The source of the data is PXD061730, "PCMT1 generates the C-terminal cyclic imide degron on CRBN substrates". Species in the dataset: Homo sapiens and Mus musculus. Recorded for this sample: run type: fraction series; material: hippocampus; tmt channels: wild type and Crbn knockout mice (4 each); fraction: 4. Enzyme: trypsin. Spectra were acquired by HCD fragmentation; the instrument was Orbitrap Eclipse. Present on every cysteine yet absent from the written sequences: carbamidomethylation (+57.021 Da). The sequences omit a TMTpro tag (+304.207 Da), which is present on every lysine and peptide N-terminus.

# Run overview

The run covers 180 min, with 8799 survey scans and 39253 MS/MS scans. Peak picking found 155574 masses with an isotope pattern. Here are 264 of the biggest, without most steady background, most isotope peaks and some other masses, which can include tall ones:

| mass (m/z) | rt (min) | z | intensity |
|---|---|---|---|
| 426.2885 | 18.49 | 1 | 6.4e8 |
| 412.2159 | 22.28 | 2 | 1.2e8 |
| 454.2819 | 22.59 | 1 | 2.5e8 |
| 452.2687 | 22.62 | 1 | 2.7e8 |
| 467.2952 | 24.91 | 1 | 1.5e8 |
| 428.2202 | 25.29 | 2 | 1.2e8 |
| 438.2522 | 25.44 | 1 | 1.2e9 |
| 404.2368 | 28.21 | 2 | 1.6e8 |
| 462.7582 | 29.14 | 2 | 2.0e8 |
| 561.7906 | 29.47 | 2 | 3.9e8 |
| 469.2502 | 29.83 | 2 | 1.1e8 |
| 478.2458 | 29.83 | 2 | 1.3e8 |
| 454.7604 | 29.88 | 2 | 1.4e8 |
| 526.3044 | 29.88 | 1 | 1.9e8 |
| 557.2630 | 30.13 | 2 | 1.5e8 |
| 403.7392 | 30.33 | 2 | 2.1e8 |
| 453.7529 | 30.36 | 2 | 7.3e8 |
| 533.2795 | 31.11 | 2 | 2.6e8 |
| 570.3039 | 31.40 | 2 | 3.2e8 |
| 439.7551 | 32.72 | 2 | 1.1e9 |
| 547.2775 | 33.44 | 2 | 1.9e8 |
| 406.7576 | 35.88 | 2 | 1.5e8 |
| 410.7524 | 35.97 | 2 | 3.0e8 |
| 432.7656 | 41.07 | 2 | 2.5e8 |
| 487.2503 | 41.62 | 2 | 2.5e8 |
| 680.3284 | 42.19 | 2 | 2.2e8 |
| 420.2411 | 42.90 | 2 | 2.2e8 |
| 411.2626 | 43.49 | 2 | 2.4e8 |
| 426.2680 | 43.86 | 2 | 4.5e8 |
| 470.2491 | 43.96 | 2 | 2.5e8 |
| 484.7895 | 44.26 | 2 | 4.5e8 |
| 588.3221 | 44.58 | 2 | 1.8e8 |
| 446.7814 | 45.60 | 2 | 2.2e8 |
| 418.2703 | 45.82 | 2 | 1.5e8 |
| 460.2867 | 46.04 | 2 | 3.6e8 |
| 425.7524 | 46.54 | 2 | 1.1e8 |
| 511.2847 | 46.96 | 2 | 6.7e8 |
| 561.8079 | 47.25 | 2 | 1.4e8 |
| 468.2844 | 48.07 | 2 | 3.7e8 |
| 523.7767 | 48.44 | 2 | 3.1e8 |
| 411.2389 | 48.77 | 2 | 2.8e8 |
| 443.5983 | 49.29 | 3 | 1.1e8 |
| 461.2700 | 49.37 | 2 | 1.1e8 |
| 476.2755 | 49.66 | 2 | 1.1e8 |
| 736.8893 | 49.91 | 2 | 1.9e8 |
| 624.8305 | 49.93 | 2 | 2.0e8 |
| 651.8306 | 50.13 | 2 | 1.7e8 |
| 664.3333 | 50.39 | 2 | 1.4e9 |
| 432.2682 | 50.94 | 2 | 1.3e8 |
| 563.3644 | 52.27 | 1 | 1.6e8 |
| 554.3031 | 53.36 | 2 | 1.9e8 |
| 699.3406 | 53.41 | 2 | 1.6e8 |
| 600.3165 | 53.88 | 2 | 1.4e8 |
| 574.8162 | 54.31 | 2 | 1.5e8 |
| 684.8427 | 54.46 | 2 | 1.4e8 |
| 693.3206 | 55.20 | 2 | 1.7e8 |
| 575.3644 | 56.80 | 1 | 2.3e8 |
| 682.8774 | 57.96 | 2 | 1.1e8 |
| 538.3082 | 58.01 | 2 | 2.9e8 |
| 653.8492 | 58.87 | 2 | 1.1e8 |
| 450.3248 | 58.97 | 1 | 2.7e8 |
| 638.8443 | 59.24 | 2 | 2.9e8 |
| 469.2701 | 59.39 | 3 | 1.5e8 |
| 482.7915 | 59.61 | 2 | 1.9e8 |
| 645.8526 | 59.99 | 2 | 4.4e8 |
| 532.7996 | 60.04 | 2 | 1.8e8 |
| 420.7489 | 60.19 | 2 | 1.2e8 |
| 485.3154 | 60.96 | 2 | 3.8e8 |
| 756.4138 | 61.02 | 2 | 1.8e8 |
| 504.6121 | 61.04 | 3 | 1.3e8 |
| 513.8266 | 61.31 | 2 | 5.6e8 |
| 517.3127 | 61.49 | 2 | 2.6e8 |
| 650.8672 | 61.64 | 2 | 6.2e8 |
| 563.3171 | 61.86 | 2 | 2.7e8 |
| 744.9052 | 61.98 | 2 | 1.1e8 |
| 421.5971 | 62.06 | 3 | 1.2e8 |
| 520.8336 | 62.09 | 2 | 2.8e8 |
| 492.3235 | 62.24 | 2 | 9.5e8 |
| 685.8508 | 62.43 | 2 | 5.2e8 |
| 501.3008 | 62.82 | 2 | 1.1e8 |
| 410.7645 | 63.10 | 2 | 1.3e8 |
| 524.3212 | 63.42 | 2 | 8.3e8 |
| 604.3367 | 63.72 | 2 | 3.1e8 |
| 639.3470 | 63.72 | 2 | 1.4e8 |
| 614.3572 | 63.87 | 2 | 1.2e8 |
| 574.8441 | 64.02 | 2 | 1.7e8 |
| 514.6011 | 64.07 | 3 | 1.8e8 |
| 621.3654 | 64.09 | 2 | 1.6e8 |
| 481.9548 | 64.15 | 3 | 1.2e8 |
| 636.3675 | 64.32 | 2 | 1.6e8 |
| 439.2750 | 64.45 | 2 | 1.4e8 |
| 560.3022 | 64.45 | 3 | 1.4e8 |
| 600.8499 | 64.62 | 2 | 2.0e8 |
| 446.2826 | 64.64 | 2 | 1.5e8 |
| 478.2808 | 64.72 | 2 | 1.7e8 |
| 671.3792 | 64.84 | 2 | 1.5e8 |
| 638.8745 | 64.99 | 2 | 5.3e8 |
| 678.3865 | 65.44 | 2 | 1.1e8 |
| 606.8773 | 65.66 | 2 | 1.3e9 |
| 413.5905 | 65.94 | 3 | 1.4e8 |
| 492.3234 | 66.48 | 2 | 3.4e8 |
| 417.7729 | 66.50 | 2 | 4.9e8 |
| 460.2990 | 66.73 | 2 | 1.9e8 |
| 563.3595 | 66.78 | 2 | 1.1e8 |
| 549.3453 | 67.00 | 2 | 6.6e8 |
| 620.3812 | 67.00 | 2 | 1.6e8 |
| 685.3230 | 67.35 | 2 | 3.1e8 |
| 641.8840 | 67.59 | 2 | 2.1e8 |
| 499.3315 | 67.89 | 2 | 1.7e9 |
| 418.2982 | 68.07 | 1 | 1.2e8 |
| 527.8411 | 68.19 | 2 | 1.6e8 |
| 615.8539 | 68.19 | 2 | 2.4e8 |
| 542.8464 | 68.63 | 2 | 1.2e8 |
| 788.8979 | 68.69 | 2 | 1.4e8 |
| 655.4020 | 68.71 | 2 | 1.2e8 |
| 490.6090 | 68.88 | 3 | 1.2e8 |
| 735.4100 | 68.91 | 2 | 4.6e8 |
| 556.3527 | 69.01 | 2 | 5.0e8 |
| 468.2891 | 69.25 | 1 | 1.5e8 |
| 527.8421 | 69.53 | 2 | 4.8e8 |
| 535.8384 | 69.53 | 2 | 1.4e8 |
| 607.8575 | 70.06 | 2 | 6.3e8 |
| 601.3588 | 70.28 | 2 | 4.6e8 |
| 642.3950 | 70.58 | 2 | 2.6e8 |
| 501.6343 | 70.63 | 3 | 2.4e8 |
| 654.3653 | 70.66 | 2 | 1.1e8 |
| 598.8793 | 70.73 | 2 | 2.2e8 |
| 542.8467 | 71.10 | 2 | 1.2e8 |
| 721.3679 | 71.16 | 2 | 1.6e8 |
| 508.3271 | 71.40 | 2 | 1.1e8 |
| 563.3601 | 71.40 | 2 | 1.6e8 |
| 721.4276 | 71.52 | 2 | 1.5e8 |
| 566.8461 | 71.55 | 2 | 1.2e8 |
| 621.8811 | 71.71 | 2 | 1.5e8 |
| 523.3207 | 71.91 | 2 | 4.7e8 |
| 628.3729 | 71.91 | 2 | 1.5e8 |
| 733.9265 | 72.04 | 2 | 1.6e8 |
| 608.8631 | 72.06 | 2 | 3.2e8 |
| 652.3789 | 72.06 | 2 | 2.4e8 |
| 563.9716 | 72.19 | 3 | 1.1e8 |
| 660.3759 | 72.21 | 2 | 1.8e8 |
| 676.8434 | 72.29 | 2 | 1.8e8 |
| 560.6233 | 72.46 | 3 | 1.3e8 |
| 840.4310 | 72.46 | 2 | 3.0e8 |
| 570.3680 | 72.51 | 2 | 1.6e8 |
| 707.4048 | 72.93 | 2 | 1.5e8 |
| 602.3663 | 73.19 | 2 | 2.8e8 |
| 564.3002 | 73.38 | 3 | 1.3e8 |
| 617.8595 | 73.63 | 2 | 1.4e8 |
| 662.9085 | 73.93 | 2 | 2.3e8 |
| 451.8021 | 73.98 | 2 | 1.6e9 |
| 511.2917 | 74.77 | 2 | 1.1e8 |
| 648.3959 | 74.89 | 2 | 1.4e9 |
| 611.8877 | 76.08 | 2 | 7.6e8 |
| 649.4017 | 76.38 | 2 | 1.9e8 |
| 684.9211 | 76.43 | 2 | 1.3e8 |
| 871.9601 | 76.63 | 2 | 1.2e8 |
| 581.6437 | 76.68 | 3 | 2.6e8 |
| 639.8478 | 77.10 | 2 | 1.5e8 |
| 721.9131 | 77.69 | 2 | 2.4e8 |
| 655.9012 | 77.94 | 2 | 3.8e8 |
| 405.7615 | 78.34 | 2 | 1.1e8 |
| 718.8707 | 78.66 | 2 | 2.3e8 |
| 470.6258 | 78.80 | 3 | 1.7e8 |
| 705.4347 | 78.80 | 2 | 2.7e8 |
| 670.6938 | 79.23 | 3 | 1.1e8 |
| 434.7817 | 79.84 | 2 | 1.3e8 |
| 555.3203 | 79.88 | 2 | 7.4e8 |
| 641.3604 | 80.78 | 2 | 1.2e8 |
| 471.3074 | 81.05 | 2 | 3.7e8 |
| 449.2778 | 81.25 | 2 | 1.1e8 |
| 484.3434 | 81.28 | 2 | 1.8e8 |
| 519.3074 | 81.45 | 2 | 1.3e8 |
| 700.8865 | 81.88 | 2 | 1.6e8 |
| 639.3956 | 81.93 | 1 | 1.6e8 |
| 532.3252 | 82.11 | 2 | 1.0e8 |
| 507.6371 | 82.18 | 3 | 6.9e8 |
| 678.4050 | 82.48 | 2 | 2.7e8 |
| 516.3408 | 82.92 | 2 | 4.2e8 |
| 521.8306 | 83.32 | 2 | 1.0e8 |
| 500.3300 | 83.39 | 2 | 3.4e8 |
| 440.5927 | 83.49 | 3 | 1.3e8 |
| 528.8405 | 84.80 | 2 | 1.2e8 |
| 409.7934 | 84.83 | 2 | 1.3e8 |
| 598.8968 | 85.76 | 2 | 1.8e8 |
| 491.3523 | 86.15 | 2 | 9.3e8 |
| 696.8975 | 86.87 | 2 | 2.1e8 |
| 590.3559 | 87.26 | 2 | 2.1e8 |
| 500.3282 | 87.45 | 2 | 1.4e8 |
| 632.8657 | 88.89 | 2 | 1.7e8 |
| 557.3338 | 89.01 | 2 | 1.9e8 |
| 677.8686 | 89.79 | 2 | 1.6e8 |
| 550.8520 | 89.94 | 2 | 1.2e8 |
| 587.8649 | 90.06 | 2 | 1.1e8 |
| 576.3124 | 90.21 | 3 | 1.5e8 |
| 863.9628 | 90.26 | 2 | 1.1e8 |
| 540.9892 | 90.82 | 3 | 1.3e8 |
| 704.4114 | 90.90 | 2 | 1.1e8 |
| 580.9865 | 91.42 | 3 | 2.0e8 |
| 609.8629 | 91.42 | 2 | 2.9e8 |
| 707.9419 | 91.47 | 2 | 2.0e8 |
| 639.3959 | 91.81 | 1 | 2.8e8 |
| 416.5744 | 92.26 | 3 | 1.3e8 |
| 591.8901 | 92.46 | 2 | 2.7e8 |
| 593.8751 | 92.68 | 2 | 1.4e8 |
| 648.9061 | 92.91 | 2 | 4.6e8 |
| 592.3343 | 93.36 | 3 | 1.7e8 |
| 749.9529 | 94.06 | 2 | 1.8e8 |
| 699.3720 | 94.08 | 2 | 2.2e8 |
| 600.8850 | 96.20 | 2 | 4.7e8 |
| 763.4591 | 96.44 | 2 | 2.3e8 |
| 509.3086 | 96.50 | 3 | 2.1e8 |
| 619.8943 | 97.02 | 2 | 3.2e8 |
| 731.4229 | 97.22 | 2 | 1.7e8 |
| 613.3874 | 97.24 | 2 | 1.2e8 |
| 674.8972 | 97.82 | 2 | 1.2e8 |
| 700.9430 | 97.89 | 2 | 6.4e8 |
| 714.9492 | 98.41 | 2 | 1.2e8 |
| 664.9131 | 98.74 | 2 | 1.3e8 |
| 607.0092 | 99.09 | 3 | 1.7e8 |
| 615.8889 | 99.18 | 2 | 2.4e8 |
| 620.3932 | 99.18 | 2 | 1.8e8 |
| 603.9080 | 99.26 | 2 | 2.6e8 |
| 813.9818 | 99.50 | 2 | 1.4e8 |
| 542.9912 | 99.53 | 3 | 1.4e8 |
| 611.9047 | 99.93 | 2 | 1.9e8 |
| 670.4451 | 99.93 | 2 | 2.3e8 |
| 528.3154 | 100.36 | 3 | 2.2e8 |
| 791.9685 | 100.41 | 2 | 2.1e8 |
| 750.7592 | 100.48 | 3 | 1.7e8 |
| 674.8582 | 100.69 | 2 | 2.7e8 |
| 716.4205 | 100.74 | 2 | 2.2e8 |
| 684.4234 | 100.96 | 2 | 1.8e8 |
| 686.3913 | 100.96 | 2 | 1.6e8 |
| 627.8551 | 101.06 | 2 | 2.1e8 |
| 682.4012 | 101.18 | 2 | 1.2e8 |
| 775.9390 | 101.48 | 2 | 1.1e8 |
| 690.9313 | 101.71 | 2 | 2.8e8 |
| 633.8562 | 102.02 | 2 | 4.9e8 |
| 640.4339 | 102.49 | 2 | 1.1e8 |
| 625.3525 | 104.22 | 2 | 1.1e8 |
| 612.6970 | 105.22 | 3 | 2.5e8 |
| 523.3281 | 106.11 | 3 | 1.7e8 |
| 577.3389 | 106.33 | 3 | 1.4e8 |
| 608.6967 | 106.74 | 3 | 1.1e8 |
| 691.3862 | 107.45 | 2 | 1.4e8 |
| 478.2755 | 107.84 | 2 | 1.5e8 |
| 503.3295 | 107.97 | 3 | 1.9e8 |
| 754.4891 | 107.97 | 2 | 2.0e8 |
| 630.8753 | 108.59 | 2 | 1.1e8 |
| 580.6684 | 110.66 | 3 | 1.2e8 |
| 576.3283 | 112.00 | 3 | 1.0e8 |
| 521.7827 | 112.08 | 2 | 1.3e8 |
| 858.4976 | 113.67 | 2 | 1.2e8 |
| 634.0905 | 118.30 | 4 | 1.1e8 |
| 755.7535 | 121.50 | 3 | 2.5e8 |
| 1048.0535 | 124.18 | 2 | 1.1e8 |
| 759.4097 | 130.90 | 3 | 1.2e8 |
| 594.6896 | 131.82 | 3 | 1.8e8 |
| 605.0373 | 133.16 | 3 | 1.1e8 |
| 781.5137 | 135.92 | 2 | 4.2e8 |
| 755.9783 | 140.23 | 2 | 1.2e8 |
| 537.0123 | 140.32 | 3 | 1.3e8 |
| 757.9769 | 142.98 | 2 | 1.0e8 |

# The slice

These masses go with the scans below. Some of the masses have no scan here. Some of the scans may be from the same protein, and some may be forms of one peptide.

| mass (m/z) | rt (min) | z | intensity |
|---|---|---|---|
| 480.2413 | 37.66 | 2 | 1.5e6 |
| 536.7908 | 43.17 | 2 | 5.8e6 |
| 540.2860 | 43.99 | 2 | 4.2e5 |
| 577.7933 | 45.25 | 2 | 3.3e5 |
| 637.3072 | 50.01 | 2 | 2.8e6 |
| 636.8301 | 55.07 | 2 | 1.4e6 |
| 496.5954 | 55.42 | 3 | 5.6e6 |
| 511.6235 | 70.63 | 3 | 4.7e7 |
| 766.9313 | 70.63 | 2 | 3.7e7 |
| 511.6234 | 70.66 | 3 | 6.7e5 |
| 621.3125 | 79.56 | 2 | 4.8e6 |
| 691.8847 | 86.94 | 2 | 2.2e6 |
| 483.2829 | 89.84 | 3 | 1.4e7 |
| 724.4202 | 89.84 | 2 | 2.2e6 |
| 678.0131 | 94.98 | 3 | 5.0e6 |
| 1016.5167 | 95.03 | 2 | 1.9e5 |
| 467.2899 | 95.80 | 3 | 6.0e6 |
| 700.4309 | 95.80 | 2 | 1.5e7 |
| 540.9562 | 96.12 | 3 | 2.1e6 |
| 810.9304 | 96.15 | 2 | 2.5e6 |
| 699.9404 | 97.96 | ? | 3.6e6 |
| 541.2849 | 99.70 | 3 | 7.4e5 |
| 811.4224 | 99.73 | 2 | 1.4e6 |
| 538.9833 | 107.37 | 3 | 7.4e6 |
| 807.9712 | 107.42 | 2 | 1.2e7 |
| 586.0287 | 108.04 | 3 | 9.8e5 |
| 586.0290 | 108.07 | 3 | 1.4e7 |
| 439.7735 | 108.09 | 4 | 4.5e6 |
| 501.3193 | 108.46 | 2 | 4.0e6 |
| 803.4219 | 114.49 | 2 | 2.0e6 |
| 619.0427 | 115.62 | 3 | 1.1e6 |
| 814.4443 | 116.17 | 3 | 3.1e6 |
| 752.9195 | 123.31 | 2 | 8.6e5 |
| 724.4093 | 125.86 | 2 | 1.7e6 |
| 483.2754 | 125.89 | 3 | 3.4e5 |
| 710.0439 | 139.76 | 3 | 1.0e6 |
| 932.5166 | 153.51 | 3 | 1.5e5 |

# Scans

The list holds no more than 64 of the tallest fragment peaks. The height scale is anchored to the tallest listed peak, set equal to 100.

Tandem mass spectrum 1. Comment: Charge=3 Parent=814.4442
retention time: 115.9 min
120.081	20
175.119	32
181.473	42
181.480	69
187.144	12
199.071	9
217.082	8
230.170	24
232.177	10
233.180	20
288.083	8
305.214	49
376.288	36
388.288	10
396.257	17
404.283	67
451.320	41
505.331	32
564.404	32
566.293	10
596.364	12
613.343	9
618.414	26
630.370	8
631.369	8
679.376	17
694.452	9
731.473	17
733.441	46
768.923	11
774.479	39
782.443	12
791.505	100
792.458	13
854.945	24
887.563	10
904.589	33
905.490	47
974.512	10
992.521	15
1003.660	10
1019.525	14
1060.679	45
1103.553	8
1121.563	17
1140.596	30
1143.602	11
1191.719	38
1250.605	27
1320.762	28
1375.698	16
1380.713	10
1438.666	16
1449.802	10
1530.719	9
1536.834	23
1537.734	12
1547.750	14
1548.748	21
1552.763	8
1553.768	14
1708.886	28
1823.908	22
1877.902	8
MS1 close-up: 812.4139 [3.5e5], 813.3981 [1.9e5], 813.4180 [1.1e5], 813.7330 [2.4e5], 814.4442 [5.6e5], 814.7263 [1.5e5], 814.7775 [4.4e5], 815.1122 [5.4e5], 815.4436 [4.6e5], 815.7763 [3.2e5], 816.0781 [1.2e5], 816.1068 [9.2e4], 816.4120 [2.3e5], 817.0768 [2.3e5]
Rank 1: VTLDGDSEEMGVIPSKR
Assignment confidence: 99%
What each peak is: 175.119: y1, 694.452: y3, 791.505: y4, 396.257: y4^2, 904.589: y5, 1003.660: y6, 1060.679: y7, 1191.719: y8, 596.364: y8^2, 1320.762: y9, 1449.802: y10, 1536.834: y11, 768.923: y11^2, 1708.886: y13, 854.945: y13^2, 1823.908: y14, 1019.525: y16^2, 404.283: b1, 505.331: b2, 618.414: b3, 733.441: b4, 905.490: b6, 992.521: b7, 1121.563: b8, 1250.605: b9, 1438.666: b11, 1537.734: b12, 774.479: y4-NH3, 887.563: y5-NH3, 974.512: b7-H2O, 1103.553: b8-H2O, 376.288: a1, 199.071: SE-H2O internal, 217.082: SE internal, 288.083: DGD internal, 305.214: whole tag

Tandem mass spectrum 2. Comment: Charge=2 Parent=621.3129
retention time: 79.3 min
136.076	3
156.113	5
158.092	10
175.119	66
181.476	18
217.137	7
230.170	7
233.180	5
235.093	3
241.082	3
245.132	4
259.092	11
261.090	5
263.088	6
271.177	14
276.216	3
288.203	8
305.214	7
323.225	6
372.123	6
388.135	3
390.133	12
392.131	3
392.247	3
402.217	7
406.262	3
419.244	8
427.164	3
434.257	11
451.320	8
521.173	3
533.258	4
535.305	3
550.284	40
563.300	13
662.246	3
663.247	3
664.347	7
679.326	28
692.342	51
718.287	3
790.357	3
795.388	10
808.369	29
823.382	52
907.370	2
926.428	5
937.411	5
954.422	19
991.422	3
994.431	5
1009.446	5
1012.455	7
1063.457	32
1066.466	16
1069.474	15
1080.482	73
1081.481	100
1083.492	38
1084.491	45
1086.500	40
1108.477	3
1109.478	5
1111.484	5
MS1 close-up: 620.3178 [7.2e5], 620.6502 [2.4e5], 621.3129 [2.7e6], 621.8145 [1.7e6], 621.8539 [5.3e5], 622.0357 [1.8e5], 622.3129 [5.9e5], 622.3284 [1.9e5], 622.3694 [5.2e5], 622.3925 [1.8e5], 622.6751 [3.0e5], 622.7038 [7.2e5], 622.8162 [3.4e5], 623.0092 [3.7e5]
Rank 1: EEEMMIR
Assignment confidence: 99%
What each peak is: 175.119: y1, 288.203: y2, 419.244: y3, 550.284: y4, 679.326: y5, 808.369: y6, 434.257: b1, 563.300: b2, 692.342: b3, 823.382: b4, 954.422: b5, 158.092: y1-NH3, 271.177: y2-NH3, 402.217: y3-NH3, 533.258: y4-NH3, 790.357: y6-H2O, 406.262: a1, 535.305: a2, 664.347: a3, 795.388: a4, 926.428: a5, 217.137: MI-CO internal, 235.093: MM-CO internal, 241.082: EE-H2O internal, 245.132: MI internal, 259.092: EE internal, 261.090: EM internal, 263.088: MM internal, 372.123: EEM-H2O internal, 390.133: EEM internal, 392.131: EMM internal, 521.173: EEMM internal, 305.214: whole tag

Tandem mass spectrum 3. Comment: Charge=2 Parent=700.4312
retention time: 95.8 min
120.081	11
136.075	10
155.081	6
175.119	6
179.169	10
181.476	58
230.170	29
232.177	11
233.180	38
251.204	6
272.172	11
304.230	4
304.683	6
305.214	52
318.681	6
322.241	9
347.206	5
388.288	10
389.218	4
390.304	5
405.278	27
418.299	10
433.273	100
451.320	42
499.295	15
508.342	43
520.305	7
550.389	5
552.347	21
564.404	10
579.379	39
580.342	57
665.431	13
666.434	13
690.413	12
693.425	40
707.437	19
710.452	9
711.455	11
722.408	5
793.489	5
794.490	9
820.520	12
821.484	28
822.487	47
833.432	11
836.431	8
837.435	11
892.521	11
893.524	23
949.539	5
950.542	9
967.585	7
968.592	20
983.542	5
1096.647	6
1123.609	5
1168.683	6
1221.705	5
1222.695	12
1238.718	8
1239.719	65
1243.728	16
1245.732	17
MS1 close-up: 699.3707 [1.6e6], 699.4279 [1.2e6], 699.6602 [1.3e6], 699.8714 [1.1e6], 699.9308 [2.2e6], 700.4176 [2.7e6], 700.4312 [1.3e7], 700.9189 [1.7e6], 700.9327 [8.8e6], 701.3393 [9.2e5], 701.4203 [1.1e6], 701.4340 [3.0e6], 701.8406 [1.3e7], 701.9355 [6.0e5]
Rank 1: QFLQAGK
Assignment confidence: 99%
What each peak is: 451.320: y1, 508.342: y2, 579.379: y3, 707.437: y4, 820.520: y5, 967.585: y6, 433.273: b1, 580.342: b2, 693.425: b3, 821.484: b4, 892.521: b5, 949.539: b6, 690.413: y4-NH3, 405.278: a1, 552.347: a2, 665.431: a3, 793.489: a4, 389.218: FLQ internal, 120.081: imm(F), 305.214: whole tag

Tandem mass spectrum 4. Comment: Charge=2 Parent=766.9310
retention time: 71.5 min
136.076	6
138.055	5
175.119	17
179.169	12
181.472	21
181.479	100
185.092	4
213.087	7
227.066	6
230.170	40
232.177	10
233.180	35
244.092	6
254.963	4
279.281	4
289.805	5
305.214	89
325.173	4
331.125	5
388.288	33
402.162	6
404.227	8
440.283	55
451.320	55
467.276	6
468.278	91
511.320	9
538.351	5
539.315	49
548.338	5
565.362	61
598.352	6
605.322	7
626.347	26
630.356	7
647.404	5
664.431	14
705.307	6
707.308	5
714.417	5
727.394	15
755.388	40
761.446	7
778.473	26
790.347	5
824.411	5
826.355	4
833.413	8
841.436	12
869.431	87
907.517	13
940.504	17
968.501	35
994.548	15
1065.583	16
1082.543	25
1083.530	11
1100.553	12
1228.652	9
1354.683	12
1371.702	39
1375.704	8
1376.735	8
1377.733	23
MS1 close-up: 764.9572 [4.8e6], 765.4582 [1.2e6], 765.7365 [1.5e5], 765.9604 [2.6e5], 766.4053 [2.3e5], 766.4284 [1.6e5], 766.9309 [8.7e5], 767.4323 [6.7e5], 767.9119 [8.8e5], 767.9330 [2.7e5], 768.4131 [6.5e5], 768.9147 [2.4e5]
Rank 1: YASENVNK
Assignment confidence: 99%
What each peak is: 451.320: y1, 565.362: y2, 664.431: y3, 778.473: y4, 907.517: y5, 994.548: y6, 1065.583: y7, 468.278: b1, 539.315: b2, 626.347: b3, 755.388: b4, 869.431: b5, 968.501: b6, 1082.543: b7, 548.338: y2-NH3, 647.404: y3-NH3, 761.446: y4-NH3, 440.283: a1, 511.320: a2, 598.352: a3, 727.394: a4, 841.436: a5, 940.504: a6, 244.092: EN internal, 331.125: SEN internal, 402.162: ASEN internal, 136.076: imm(Y), 305.214: whole tag

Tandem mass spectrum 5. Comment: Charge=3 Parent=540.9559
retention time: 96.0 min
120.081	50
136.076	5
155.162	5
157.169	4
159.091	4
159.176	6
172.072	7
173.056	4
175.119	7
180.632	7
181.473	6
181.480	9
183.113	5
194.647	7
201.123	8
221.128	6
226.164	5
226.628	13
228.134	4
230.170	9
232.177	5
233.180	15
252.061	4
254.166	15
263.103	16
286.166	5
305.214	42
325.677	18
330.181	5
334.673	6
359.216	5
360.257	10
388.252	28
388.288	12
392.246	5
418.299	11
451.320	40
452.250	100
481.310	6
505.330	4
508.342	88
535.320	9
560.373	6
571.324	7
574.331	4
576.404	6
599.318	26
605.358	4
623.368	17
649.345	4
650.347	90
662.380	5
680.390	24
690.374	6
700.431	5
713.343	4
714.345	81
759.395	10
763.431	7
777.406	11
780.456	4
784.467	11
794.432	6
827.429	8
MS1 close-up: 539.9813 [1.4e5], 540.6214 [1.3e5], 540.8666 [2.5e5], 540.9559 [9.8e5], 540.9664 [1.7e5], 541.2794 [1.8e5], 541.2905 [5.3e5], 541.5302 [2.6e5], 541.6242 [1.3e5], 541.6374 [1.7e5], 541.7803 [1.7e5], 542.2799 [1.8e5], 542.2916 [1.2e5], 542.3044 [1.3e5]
Rank 1: M(+15.99)FDLNGDGK
Assignment confidence: 99%
What each peak is: 451.320: y1, 226.164: y1^2, 508.342: y2, 623.368: y3, 680.390: y4, 794.432: y5, 452.250: b1, 599.318: b2, 714.345: b3, 827.429: b4, 605.358: y3-H2O, 662.380: y4-H2O, 777.406: y5-NH3, 535.320: b2-CH4SO, 650.347: b3-CH4SO, 763.431: b4-CH4SO, 571.324: a2, 172.072: NG internal, 173.056: GD internal, 228.134: LN internal, 263.103: FD internal, 120.081: imm(F), 305.214: whole tag

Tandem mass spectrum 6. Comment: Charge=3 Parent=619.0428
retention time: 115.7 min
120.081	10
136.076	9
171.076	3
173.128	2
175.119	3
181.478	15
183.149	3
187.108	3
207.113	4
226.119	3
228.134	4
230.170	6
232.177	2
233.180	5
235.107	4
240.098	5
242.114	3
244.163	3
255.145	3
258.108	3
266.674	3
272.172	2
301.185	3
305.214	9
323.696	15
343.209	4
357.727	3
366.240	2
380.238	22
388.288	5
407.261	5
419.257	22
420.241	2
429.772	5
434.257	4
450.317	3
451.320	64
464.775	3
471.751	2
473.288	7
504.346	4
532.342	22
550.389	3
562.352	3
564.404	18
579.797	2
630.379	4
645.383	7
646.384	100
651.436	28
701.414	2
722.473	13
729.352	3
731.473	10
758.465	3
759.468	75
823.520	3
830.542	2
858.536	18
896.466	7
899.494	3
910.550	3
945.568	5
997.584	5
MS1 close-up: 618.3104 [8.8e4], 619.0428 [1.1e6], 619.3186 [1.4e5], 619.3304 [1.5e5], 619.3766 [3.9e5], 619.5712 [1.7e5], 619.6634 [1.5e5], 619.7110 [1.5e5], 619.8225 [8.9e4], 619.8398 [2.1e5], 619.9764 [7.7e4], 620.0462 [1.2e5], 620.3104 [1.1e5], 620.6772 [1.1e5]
Rank 1: NLNLVSSTASIK
Assignment confidence: 99%
What each peak is: 451.320: y1, 564.404: y2, 651.436: y3, 722.473: y4, 823.520: y5, 910.550: y6, 997.584: y7, 419.257: b1, 532.342: b2, 646.384: b3, 759.468: b4, 858.536: b5, 945.568: b6, 504.346: a2, 731.473: a4, 830.542: a5, 187.108: VS internal, 228.134: LN internal, 305.214: whole tag

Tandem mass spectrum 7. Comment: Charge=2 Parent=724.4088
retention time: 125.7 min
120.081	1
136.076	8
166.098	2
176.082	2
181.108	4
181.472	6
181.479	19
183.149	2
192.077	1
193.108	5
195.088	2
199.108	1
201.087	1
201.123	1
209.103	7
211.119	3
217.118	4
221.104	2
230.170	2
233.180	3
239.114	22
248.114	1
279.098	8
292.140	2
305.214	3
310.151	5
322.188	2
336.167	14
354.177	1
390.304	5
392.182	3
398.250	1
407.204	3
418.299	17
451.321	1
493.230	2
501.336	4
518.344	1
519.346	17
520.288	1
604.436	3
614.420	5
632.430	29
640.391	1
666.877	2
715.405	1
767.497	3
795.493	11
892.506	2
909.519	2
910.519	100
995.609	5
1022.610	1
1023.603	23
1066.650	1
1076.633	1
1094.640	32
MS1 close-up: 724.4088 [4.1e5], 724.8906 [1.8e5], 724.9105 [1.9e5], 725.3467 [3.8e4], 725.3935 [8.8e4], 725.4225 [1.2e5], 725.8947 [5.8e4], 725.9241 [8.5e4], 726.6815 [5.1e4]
Rank 1: LTLYDIAHTP
Assignment confidence: 99%
What each peak is: 217.118: y2, 354.177: y3, 418.299: b1, 519.346: b2, 632.430: b3, 795.493: b4, 910.519: b5, 1023.603: b6, 1094.640: b7, 666.877: b9^2, 199.108: y2-H2O, 336.167: y3-H2O, 407.204: y4-H2O, 520.288: y5-H2O, 501.336: b2-H2O, 614.420: b3-H2O, 892.506: b5-H2O, 1076.633: b7-H2O, 390.304: a1, 604.436: a3, 767.497: a4, 995.609: a6, 1066.650: a7, 715.405: parent-H2O^2, 181.108: AH-CO internal, 209.103: AH internal, 211.119: HT-CO internal, 221.104: HT-H2O internal, 239.114: HT internal, 279.098: YD internal, 292.140: AHT-H2O internal, 310.151: AHT internal, 322.188: IAH internal, 392.182: LYD internal, 493.230: TLYD internal, 136.076: imm(Y), 305.214: whole tag

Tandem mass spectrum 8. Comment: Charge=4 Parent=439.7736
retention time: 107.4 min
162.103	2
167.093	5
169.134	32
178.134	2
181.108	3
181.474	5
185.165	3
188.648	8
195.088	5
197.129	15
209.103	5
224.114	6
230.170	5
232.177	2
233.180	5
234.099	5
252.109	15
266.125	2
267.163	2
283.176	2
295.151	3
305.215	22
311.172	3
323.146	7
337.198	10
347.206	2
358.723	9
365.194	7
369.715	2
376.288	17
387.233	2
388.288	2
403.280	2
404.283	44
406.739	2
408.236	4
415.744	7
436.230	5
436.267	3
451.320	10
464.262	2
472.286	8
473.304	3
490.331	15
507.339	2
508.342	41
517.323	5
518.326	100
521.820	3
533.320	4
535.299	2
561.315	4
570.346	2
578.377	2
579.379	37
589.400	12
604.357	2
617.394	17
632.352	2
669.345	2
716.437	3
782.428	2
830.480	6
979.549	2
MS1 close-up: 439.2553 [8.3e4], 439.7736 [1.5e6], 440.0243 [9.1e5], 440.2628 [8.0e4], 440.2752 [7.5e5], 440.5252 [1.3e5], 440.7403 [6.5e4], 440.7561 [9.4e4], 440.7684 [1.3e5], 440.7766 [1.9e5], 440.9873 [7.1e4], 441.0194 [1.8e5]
Rank 1: VNVPVIGGHAGK
Assignment confidence: 99%
What each peak is: 451.320: y1, 508.342: y2, 579.379: y3, 716.437: y4, 358.723: y4^2, 387.233: y5^2, 830.480: y6, 415.744: y6^2, 472.286: y7^2, 521.820: y8^2, 570.346: y9^2, 404.283: b1, 518.326: b2, 617.394: b3, 376.288: a1, 490.331: a2, 589.400: a3, 167.093: GH-CO internal, 169.134: VP-CO internal, 181.108: HA-CO internal, 195.088: GH internal, 197.129: VP internal, 209.103: HA internal, 252.109: GGH internal, 266.125: GHA internal, 311.172: NVP internal, 323.146: GGHA internal, 365.194: IGGH internal, 561.315: PVIGGH internal, 305.215: whole tag

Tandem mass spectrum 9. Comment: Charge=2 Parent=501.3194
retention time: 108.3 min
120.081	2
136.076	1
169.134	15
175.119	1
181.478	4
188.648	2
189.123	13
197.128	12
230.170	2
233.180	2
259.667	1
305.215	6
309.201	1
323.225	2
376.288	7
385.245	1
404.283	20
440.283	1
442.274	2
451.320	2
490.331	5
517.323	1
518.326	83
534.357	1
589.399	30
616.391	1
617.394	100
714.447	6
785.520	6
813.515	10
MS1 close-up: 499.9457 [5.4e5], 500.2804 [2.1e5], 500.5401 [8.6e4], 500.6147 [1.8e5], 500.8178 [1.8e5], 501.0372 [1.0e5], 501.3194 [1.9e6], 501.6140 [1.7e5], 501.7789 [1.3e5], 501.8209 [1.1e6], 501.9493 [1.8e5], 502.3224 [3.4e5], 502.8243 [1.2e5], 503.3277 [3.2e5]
Against scan 8, this peptide measures about 754.44 Da lighter. The peaks in common include scan 8's b1, b2 and b3.
Rank 1: VNVPVIG
Assignment confidence: 95%
What each peak is: 189.123: y2, 385.245: y4, 404.283: b1, 518.326: b2, 617.394: b3, 714.447: b4, 813.515: b5, 376.288: a1, 490.331: a2, 589.399: a3, 785.520: a5, 169.134: VP-CO internal, 197.128: VP internal, 305.215: whole tag

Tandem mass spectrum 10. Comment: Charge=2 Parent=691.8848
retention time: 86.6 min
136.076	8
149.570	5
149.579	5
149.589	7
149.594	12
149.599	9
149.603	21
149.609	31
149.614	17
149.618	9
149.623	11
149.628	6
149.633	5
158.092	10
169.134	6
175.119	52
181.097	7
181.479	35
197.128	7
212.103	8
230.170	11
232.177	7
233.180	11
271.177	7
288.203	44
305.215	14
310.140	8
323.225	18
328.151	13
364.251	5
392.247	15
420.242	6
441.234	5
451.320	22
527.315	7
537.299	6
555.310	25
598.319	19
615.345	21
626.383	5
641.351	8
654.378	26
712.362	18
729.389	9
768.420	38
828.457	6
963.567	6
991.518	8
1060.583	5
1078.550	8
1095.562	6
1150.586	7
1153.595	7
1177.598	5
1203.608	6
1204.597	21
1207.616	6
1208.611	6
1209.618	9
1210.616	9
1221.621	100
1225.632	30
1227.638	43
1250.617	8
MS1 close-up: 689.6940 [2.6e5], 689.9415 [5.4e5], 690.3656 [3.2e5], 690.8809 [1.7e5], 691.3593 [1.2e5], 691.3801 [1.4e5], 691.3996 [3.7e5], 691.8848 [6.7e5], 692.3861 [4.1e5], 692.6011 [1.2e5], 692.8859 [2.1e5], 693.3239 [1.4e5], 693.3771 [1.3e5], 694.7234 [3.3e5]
Rank 1: SYVNPTELR
Assignment confidence: 99%
What each peak is: 175.119: y1, 288.203: y2, 615.345: y5, 729.389: y6, 828.457: y7, 991.518: y8, 392.247: b1, 555.310: b2, 654.378: b3, 768.420: b4, 1095.562: b7, 158.092: y1-NH3, 271.177: y2-NH3, 598.319: y5-NH3, 712.362: y6-NH3, 537.299: b2-H2O, 364.251: a1, 527.315: a2, 626.383: a3, 310.140: PTE-H2O internal, 328.151: PTE internal, 441.234: PTEL internal, 136.076: imm(Y), 305.215: whole tag

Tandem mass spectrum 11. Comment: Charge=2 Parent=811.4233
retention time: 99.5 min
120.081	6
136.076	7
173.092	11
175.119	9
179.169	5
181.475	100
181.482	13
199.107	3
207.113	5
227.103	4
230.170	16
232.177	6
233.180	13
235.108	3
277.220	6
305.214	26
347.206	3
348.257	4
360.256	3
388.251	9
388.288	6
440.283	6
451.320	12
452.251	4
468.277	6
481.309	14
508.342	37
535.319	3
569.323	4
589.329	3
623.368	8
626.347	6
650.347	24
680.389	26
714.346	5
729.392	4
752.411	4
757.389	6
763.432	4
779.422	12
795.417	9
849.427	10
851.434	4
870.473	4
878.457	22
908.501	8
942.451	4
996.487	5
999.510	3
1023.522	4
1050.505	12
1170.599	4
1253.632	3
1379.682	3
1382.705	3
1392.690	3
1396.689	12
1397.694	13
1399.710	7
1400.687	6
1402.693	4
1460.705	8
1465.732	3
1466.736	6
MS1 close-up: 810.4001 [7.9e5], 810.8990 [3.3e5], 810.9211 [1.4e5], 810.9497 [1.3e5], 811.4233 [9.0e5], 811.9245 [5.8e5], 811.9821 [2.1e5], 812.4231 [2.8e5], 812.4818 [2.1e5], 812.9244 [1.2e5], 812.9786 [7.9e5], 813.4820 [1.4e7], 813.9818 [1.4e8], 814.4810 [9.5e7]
Against scan 5, the neutral mass is about 0.99 Da heavier. Shared peaks include scan 5's b1, b3, y1, y2, y3 and y4. Shifted by that mass: scan 5's y5 to 795.417.
Rank 1: M(+15.99)FDLN(+0.98)GDGK
Assignment confidence: 99%
What each peak is: 451.320: y1, 508.342: y2, 623.368: y3, 680.389: y4, 795.417: y5, 908.501: y6, 1023.522: y7, 1170.599: y8, 452.251: b1, 714.346: b3, 942.451: b5, 535.319: b2-CH4SO, 650.347: b3-CH4SO, 763.432: b4-CH4SO, 878.457: b5-CH4SO, 1050.505: b7-CH4SO, 779.422: parent-CH4SO^2, 120.081: imm(F), 305.214: whole tag

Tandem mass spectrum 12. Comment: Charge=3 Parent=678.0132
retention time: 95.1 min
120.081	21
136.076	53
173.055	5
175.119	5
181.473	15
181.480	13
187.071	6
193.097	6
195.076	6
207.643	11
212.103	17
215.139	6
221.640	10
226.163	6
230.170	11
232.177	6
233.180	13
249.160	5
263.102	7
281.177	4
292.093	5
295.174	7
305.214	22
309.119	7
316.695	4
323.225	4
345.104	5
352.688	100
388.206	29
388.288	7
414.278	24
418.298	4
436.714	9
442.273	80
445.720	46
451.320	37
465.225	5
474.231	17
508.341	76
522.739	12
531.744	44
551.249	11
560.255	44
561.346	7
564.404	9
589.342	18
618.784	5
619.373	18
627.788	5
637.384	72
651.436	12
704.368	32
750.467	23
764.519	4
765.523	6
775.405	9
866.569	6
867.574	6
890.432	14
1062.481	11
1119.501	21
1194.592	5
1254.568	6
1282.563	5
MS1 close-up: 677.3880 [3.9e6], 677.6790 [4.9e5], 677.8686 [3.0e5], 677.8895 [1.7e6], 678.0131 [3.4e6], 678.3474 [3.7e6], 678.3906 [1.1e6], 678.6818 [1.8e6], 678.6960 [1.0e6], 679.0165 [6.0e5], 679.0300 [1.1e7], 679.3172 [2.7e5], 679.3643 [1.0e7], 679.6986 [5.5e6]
Rank 1: HFDADGN(+0.98)GYIEGK
Assignment confidence: 99%
What each peak is: 451.320: y1, 226.163: y1^2, 508.341: y2, 637.384: y3, 750.467: y4, 442.273: b1, 221.640: b1^2, 589.342: b2, 295.174: b2^2, 704.368: b3, 352.688: b3^2, 775.405: b4, 388.206: b4^2, 890.432: b5, 445.720: b5^2, 474.231: b6^2, 1062.481: b7, 531.744: b7^2, 1119.501: b8, 560.255: b8^2, 1282.563: b9, 619.373: y3-H2O, 436.714: b5-H2O^2, 465.225: b6-H2O^2, 522.739: b7-H2O^2, 551.249: b8-H2O^2, 414.278: a1, 561.346: a2, 1254.568: a9, 173.055: DG internal, 187.071: DA internal, 263.102: FD internal, 345.104: DGN(+0.98)G internal, 120.081: imm(F), 136.076: imm(Y), 305.214: whole tag

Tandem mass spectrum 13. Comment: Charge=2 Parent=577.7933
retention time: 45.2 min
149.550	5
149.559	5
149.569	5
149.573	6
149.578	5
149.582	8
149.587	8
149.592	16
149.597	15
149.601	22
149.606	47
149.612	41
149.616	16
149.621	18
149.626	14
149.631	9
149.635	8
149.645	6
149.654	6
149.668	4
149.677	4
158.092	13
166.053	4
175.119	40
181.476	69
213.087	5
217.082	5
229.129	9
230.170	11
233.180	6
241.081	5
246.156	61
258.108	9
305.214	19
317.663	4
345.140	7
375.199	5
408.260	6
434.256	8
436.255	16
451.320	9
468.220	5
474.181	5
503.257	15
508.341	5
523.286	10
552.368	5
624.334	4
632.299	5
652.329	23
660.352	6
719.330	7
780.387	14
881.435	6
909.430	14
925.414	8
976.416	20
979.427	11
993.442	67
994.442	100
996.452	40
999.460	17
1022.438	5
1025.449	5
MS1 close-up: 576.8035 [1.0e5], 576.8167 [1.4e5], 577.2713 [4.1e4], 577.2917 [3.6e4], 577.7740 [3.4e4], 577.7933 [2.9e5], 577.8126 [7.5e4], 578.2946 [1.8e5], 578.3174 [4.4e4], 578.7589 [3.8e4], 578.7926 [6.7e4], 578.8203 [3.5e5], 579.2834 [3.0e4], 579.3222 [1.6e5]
Rank 1: MSEQEAR
Assignment confidence: 99%
What each peak is: 175.119: y1, 246.156: y2, 375.199: y3, 503.257: y4, 632.299: y5, 719.330: y6, 436.255: b1, 523.286: b2, 652.329: b3, 780.387: b4, 909.430: b5, 158.092: y1-NH3, 229.129: y2-NH3, 408.260: a1, 624.334: a3, 881.435: a5, 345.140: SEQ internal, 474.181: SEQE internal, 305.214: whole tag

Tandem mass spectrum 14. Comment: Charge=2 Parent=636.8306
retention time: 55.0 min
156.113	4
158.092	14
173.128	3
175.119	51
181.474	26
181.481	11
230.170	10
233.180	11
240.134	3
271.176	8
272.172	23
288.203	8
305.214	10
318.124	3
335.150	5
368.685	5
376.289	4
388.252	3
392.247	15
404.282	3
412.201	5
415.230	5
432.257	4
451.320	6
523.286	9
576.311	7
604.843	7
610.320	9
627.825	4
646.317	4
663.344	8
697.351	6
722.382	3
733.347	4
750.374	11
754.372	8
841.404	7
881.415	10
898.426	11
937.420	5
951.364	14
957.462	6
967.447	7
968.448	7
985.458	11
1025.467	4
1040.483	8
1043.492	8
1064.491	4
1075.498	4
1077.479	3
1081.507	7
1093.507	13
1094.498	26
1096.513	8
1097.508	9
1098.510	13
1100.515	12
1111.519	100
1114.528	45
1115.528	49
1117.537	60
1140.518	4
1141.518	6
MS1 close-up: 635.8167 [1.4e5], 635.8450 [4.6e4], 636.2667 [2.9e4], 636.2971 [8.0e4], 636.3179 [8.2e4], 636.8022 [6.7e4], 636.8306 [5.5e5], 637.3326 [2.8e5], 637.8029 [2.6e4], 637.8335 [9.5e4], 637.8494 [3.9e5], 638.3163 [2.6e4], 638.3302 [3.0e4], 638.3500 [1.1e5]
Rank 1: SMSSGSGSLR
Assignment confidence: 99%
What each peak is: 175.119: y1, 288.203: y2, 432.257: y4, 576.311: y6, 663.344: y7, 750.374: y8, 881.415: y9, 392.247: b1, 523.286: b2, 610.320: b3, 697.351: b4, 754.372: b5, 841.404: b6, 898.426: b7, 985.458: b8, 158.092: y1-NH3, 271.176: y2-NH3, 415.230: y4-NH3, 646.317: y7-NH3, 733.347: y8-NH3, 967.447: b8-H2O, 957.462: a8, 627.825: parent-H2O^2, 305.214: whole tag, 968.448: b8-H2O isotope

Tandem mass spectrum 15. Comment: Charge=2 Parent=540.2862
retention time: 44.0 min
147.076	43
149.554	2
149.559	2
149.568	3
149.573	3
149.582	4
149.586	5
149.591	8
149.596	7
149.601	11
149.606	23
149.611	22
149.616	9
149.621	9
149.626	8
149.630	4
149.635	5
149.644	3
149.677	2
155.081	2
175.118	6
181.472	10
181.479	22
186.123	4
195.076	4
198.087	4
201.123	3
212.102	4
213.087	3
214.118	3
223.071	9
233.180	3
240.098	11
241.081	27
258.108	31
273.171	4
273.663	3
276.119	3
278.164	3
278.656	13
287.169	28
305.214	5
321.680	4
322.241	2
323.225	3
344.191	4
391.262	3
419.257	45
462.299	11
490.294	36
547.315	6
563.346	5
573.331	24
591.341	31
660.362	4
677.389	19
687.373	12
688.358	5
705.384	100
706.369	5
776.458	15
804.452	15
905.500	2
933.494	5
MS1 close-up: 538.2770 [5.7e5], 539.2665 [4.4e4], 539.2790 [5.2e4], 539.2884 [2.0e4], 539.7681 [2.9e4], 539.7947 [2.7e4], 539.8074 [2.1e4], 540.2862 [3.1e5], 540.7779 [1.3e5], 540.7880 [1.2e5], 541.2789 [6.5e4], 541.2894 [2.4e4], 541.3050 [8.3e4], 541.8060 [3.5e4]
Rank 1: NATNVEQ
Assignment confidence: 98%
What each peak is: 147.076: y1, 276.119: y2, 419.257: b1, 490.294: b2, 591.341: b3, 705.384: b4, 804.452: b5, 933.494: b6, 258.108: y2-H2O, 573.331: b3-H2O, 687.373: b4-H2O, 688.358: b4-NH3, 391.262: a1, 462.299: a2, 563.346: a3, 677.389: a4, 776.458: a5, 905.500: a6, 186.123: NV-CO internal, 214.118: NV internal, 305.214: whole tag

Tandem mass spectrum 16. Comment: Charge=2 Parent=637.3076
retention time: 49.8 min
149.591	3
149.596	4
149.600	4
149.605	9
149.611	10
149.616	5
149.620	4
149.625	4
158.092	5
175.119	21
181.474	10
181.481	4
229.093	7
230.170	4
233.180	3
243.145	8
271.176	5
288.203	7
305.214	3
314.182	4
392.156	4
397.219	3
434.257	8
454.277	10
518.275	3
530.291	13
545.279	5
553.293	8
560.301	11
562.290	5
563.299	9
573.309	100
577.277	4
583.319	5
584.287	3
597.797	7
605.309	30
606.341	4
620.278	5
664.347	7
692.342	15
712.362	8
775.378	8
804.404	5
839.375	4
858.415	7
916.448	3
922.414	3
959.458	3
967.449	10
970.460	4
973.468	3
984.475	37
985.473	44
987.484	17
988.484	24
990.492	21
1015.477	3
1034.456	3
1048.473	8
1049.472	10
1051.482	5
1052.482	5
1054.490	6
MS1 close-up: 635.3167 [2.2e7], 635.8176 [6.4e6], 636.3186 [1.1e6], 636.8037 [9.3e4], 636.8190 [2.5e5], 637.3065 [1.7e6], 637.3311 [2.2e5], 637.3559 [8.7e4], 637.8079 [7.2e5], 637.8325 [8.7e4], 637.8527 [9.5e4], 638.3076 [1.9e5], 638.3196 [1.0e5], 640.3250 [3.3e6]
Against scan 2, this peptide measures about 31.99 Da heavier. Recurring here: scan 2's b1, b2, b3, y1 and y2.
Rank 1: EEEM(+15.99)M(+15.99)IR
Assignment confidence: 90%
What each peak is: 175.119: y1, 288.203: y2, 434.257: b1, 563.299: b2, 692.342: b3, 839.375: b4, 158.092: y1-NH3, 271.176: y2-NH3, 518.275: y4-CH4SO, 775.378: b4-CH4SO, 922.414: b5-CH4SO, 664.347: a3, 605.309: parent-CH4SO^2, 305.214: whole tag

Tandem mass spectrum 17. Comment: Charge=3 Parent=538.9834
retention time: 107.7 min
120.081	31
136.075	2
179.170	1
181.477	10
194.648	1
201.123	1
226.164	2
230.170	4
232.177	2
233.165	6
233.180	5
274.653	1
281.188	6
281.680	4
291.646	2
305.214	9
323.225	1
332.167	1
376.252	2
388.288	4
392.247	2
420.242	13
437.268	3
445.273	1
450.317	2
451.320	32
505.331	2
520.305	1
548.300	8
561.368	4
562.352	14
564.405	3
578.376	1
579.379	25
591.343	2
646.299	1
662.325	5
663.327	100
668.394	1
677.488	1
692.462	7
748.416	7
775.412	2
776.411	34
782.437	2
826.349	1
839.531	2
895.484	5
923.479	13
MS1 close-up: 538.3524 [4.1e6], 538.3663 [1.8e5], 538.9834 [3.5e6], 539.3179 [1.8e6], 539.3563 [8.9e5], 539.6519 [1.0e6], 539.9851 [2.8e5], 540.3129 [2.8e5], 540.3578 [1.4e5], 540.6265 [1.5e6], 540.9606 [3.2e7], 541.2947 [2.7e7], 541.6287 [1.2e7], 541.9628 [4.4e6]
Rank 1: DQDIFIQK
Assignment confidence: 99%
What each peak is: 451.320: y1, 226.164: y1^2, 579.379: y2, 692.462: y3, 839.531: y4, 420.242: b1, 548.300: b2, 663.327: b3, 776.411: b4, 923.479: b5, 561.368: y2-H2O, 562.352: y2-NH3, 281.680: y2-NH3^2, 646.299: b3-NH3, 392.247: a1, 520.305: a2, 748.416: a4, 895.484: a5, 120.081: imm(F), 305.214: whole tag

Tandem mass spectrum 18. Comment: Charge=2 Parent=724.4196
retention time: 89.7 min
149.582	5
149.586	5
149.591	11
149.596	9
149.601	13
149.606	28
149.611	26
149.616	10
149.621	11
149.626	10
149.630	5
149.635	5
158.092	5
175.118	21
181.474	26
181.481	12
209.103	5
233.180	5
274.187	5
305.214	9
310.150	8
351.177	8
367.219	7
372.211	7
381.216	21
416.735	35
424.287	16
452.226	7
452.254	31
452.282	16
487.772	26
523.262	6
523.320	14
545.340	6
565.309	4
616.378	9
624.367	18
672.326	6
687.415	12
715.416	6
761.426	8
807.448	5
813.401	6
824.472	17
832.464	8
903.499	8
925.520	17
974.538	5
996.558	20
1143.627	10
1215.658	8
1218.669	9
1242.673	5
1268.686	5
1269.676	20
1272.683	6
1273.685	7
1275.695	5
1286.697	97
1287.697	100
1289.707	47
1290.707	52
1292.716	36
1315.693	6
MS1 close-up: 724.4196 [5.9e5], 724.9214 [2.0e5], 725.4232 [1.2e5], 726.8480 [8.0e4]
Rank 1: FATHAAALSVR
Assignment confidence: 99%
What each peak is: 175.118: y1, 274.187: y2, 545.340: y5, 616.378: y6, 687.415: y7, 824.472: y8, 925.520: y9, 996.558: y10, 452.282: b1, 523.320: b2, 624.367: b3, 761.426: b4, 832.464: b5, 416.735: b5^2, 903.499: b6, 452.254: b6^2, 974.538: b7, 487.772: b7^2, 158.092: y1-NH3, 807.448: y8-NH3, 424.287: a1, 715.416: parent-H2O^2, 310.150: ATH internal, 351.177: HAAA internal, 305.214: whole tag

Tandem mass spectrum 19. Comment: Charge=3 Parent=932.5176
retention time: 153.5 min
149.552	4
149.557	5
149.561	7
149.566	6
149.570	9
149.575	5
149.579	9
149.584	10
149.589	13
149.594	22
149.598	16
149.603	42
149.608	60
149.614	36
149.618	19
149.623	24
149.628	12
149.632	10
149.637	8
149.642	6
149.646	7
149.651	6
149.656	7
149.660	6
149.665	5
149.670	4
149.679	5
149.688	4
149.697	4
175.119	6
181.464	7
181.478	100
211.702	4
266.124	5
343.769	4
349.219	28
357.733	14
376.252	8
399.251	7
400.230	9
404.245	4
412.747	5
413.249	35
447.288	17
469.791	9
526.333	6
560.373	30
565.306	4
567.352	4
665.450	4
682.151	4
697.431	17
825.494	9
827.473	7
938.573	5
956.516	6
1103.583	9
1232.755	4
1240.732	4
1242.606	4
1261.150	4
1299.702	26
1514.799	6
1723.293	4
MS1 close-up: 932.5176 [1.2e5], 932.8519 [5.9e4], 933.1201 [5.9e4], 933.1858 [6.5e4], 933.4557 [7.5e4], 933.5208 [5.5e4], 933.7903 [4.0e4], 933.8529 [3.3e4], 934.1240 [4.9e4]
Rank 1: AAIHQILTENTPVFEQLSVPQR
Assignment confidence: 99%
What each peak is: 175.119: y1, 400.230: y3, 827.473: y7, 956.516: y8, 1103.583: y9, 1299.702: y11, 1514.799: y13, 376.252: b1, 447.288: b2, 560.373: b3, 697.431: b4, 349.219: b4^2, 825.494: b5, 413.249: b5^2, 938.573: b6, 469.791: b6^2, 526.333: b7^2, 404.245: b5-H2O^2

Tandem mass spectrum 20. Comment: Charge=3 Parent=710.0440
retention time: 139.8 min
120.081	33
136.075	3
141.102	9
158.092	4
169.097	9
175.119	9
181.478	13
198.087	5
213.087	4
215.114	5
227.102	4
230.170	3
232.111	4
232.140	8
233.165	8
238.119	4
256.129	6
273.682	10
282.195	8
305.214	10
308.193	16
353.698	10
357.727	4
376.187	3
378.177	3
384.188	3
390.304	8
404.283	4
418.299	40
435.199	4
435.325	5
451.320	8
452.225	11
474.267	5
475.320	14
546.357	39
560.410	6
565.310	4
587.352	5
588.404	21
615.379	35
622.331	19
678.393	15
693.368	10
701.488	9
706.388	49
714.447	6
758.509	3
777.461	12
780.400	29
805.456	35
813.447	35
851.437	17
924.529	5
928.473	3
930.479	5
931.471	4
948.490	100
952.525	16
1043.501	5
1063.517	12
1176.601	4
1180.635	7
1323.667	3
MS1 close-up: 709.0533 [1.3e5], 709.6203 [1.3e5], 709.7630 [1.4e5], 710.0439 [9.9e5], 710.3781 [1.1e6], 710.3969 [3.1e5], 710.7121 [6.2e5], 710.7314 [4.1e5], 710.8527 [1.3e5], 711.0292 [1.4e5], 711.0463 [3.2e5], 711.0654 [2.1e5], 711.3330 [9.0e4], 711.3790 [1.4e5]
Rank 1: LQCVFLDPASAGIGYGR
Assignment confidence: 99%
What each peak is: 175.119: y1, 232.140: y2, 452.225: y4, 565.310: y5, 622.331: y6, 693.368: y7, 780.400: y8, 851.437: y9, 948.490: y10, 1063.517: y11, 1176.601: y12, 1323.667: y13, 418.299: b1, 546.357: b2, 706.388: b3, 805.456: b4, 952.525: b5, 1180.635: b7, 158.092: y1-NH3, 215.114: y2-NH3, 378.177: y3-NH3, 435.199: y4-NH3, 930.479: y10-H2O, 931.471: y10-NH3, 390.304: a1, 678.393: a3, 777.461: a4, 924.529: a5, 141.102: PA-CO internal, 169.097: PA internal, 213.087: DP internal, 238.119: PAS-H2O internal, 256.129: PAS internal, 376.187: FLD internal, 384.188: PASAG internal, 120.081: imm(F), 136.075: imm(Y), 305.214: whole tag

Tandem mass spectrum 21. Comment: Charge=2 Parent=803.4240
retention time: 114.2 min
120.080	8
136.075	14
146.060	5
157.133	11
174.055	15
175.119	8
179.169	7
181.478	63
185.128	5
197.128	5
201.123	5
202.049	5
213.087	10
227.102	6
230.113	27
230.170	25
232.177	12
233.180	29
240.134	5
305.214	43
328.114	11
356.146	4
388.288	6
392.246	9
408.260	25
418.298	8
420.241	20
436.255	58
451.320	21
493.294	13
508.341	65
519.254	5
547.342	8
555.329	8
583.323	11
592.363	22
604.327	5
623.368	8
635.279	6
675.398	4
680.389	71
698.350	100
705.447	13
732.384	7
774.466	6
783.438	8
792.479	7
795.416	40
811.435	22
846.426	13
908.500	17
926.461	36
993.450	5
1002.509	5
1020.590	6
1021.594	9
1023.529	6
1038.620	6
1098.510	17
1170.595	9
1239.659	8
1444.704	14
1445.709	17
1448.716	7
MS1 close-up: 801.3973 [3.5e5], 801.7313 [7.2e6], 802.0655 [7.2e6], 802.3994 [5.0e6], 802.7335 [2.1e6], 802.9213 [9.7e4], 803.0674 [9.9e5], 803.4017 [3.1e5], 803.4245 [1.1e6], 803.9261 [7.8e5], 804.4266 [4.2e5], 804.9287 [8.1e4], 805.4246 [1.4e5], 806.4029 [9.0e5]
Against scan 11, this peptide measures about 16.00 Da lighter. Recurring here: scan 11's y1, y2, y3, y4, y5, y6, y7 and y8. Moved by the same mass: that scan's b1 to 436.255, b3 to 698.350, b5 to 926.461.
Rank 1: MFDLN(+0.98)GDGK
Assignment confidence: 99%
What each peak is: 451.320: y1, 508.341: y2, 623.368: y3, 680.389: y4, 795.416: y5, 908.500: y6, 1023.529: y7, 1170.595: y8, 436.255: b1, 583.323: b2, 698.350: b3, 811.435: b4, 926.461: b5, 1098.510: b7, 408.260: a1, 555.329: a2, 783.438: a4, 120.080: imm(F), 305.214: whole tag

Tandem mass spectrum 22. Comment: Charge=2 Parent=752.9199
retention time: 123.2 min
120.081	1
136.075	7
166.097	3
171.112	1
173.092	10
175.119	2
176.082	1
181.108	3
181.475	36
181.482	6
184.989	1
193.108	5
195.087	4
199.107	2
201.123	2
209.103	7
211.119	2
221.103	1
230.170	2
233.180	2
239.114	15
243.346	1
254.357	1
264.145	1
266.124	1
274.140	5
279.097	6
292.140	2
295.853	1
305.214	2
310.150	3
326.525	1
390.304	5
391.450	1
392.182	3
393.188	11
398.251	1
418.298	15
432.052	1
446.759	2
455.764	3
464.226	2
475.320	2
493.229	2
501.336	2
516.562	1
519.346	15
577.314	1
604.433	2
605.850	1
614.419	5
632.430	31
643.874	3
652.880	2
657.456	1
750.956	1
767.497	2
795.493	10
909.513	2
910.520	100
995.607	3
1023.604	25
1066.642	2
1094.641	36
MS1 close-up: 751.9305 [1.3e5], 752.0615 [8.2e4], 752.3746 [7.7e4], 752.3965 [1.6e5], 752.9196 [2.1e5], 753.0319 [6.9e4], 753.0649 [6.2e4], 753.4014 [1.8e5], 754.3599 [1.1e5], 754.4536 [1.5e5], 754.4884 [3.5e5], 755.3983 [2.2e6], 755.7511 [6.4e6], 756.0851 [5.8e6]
Relative to scan 7, the neutral mass is about 57.02 Da heavier. Shared peaks include scan 7's b1, b2, b3, b4, b5, b6 and b7. Shifted by that mass: scan 7's y2 to 274.140 (y3 here).
Rank 1: LTLYDIAHTPG
Assignment confidence: 99%
What each peak is: 173.092: y2, 274.140: y3, 418.298: b1, 519.346: b2, 632.430: b3, 795.493: b4, 910.520: b5, 1023.604: b6, 1094.641: b7, 393.188: y4-H2O, 464.226: y5-H2O, 577.314: y6-H2O, 501.336: b2-H2O, 614.419: b3-H2O, 390.304: a1, 604.433: a3, 767.497: a4, 995.607: a6, 1066.642: a7, 171.112: TP-CO internal, 181.108: AH-CO internal, 199.107: TP internal, 209.103: AH internal, 211.119: HT-CO internal, 221.103: HT-H2O internal, 239.114: HT internal, 279.097: YD internal, 292.140: AHT-H2O internal, 310.150: AHT internal, 392.182: LYD internal, 493.229: TLYD internal, 136.075: imm(Y), 305.214: whole tag

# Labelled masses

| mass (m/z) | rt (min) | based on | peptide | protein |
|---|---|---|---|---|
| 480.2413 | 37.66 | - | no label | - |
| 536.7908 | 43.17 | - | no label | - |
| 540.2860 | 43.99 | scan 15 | NATNVEQ | Rab1a (or a close relative) |
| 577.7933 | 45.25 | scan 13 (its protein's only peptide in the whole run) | MSEQEAR | Uimc1 (rests on one peptide) |
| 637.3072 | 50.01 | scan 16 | EEEM(+15.99)M(+15.99)IR | Sfpq |
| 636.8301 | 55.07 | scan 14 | SMSSGSGSLR | Dlg2 (or a close relative) |
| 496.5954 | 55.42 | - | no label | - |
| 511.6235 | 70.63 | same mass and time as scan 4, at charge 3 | YASENVNK | Rab1a (or a close relative) |
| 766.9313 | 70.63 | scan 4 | YASENVNK | Rab1a (or a close relative) |
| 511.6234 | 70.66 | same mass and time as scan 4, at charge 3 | YASENVNK | Rab1a (or a close relative) |
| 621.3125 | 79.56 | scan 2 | EEEMMIR | Sfpq |
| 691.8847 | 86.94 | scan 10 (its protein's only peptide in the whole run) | SYVNPTELR | Ralgapb (rests on one peptide) |
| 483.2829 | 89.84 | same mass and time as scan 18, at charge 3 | FATHAAALSVR | Sfpq |
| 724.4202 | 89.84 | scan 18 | FATHAAALSVR | Sfpq |
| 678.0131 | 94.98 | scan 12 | HFDADGN(+0.98)GYIEGK | Calb2 |
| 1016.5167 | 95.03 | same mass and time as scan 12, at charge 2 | HFDADGN(+0.98)GYIEGK | Calb2 |
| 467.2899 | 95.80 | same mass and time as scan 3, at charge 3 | QFLQAGK | Blvra |
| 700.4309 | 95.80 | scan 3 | QFLQAGK | Blvra |
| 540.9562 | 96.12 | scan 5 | M(+15.99)FDLNGDGK | Calb2 |
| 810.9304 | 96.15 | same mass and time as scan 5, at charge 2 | M(+15.99)FDLNGDGK | Calb2 |
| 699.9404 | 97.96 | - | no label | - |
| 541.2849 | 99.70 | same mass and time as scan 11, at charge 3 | M(+15.99)FDLN(+0.98)GDGK | Calb2 |
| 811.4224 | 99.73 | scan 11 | M(+15.99)FDLN(+0.98)GDGK | Calb2 |
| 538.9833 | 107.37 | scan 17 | DQDIFIQK | Blvra |
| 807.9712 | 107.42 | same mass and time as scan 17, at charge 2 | DQDIFIQK | Blvra |
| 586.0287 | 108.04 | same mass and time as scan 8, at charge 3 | VNVPVIGGHAGK | Mdh2 |
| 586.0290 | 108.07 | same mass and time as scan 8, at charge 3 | VNVPVIGGHAGK | Mdh2 |
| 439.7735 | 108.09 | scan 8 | VNVPVIGGHAGK | Mdh2 |
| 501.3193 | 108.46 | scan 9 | VNVPVIG | Mdh2 (or a close relative) |
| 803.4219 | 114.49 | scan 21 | MFDLN(+0.98)GDGK | Calb2 |
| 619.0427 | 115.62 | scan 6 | NLNLVSSTASIK | Arhgap35 |
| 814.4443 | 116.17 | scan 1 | VTLDGDSEEMGVIPSKR | Dlg2 |
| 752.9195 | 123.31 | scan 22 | LTLYDIAHTPG | Mdh2 |
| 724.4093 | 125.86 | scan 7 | LTLYDIAHTP | Mdh2 |
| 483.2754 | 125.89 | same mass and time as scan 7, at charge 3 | LTLYDIAHTP | Mdh2 |
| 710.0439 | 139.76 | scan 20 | LQCVFLDPASAGIGYGR | Arhgap35 |
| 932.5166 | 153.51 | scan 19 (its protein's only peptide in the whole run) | AAIHQILTENTPVFEQLSVPQR | Tdrkh (rests on one peptide) |

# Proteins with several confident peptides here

- Scans 1 and 14: 2 peptides of Disks large homolog 2 (Dlg2, Q91XM9). These scans cover residues 523-532 and 584-600 of its 852 residues. 1 of the peptides could also come from a close relative.
- Scans 2, 16 and 18: 2 peptides of Splicing factor, proline- and glutamine-rich (Sfpq, Q8VIJ6). These scans cover residues 358-368 and 567-573 of its 699 residues.
- Scans 3 and 17: 2 peptides of Biliverdin reductase A (Blvra, Q9CY64). These scans cover residues 85-91 and 253-260 of its 295 residues.
- Scans 4 and 15: 2 peptides of Ras-related protein Rab-1A (Rab1a, P62821). These scans cover residues 112-119 and 157-163 of its 205 residues. Each could also come from a close relative.
- Scans 5, 11, 12 and 21: 2 peptides of Calretinin (Calb2, Q08331). These scans cover residues 27-39 and 162-170 of its 271 residues.
- Scans 6 and 20: 2 peptides of Rho GTPase-activating protein 35 (Arhgap35, Q91YM2). These scans cover residues 728-744 and 764-775 of its 1499 residues.
- Scans 7, 8, 9 and 22: 4 peptides of Malate dehydrogenase, mitochondrial (Mdh2, P08249). These scans cover residues 53-63 and 192-203 of its 338 residues. 1 of the peptides could also come from a close relative.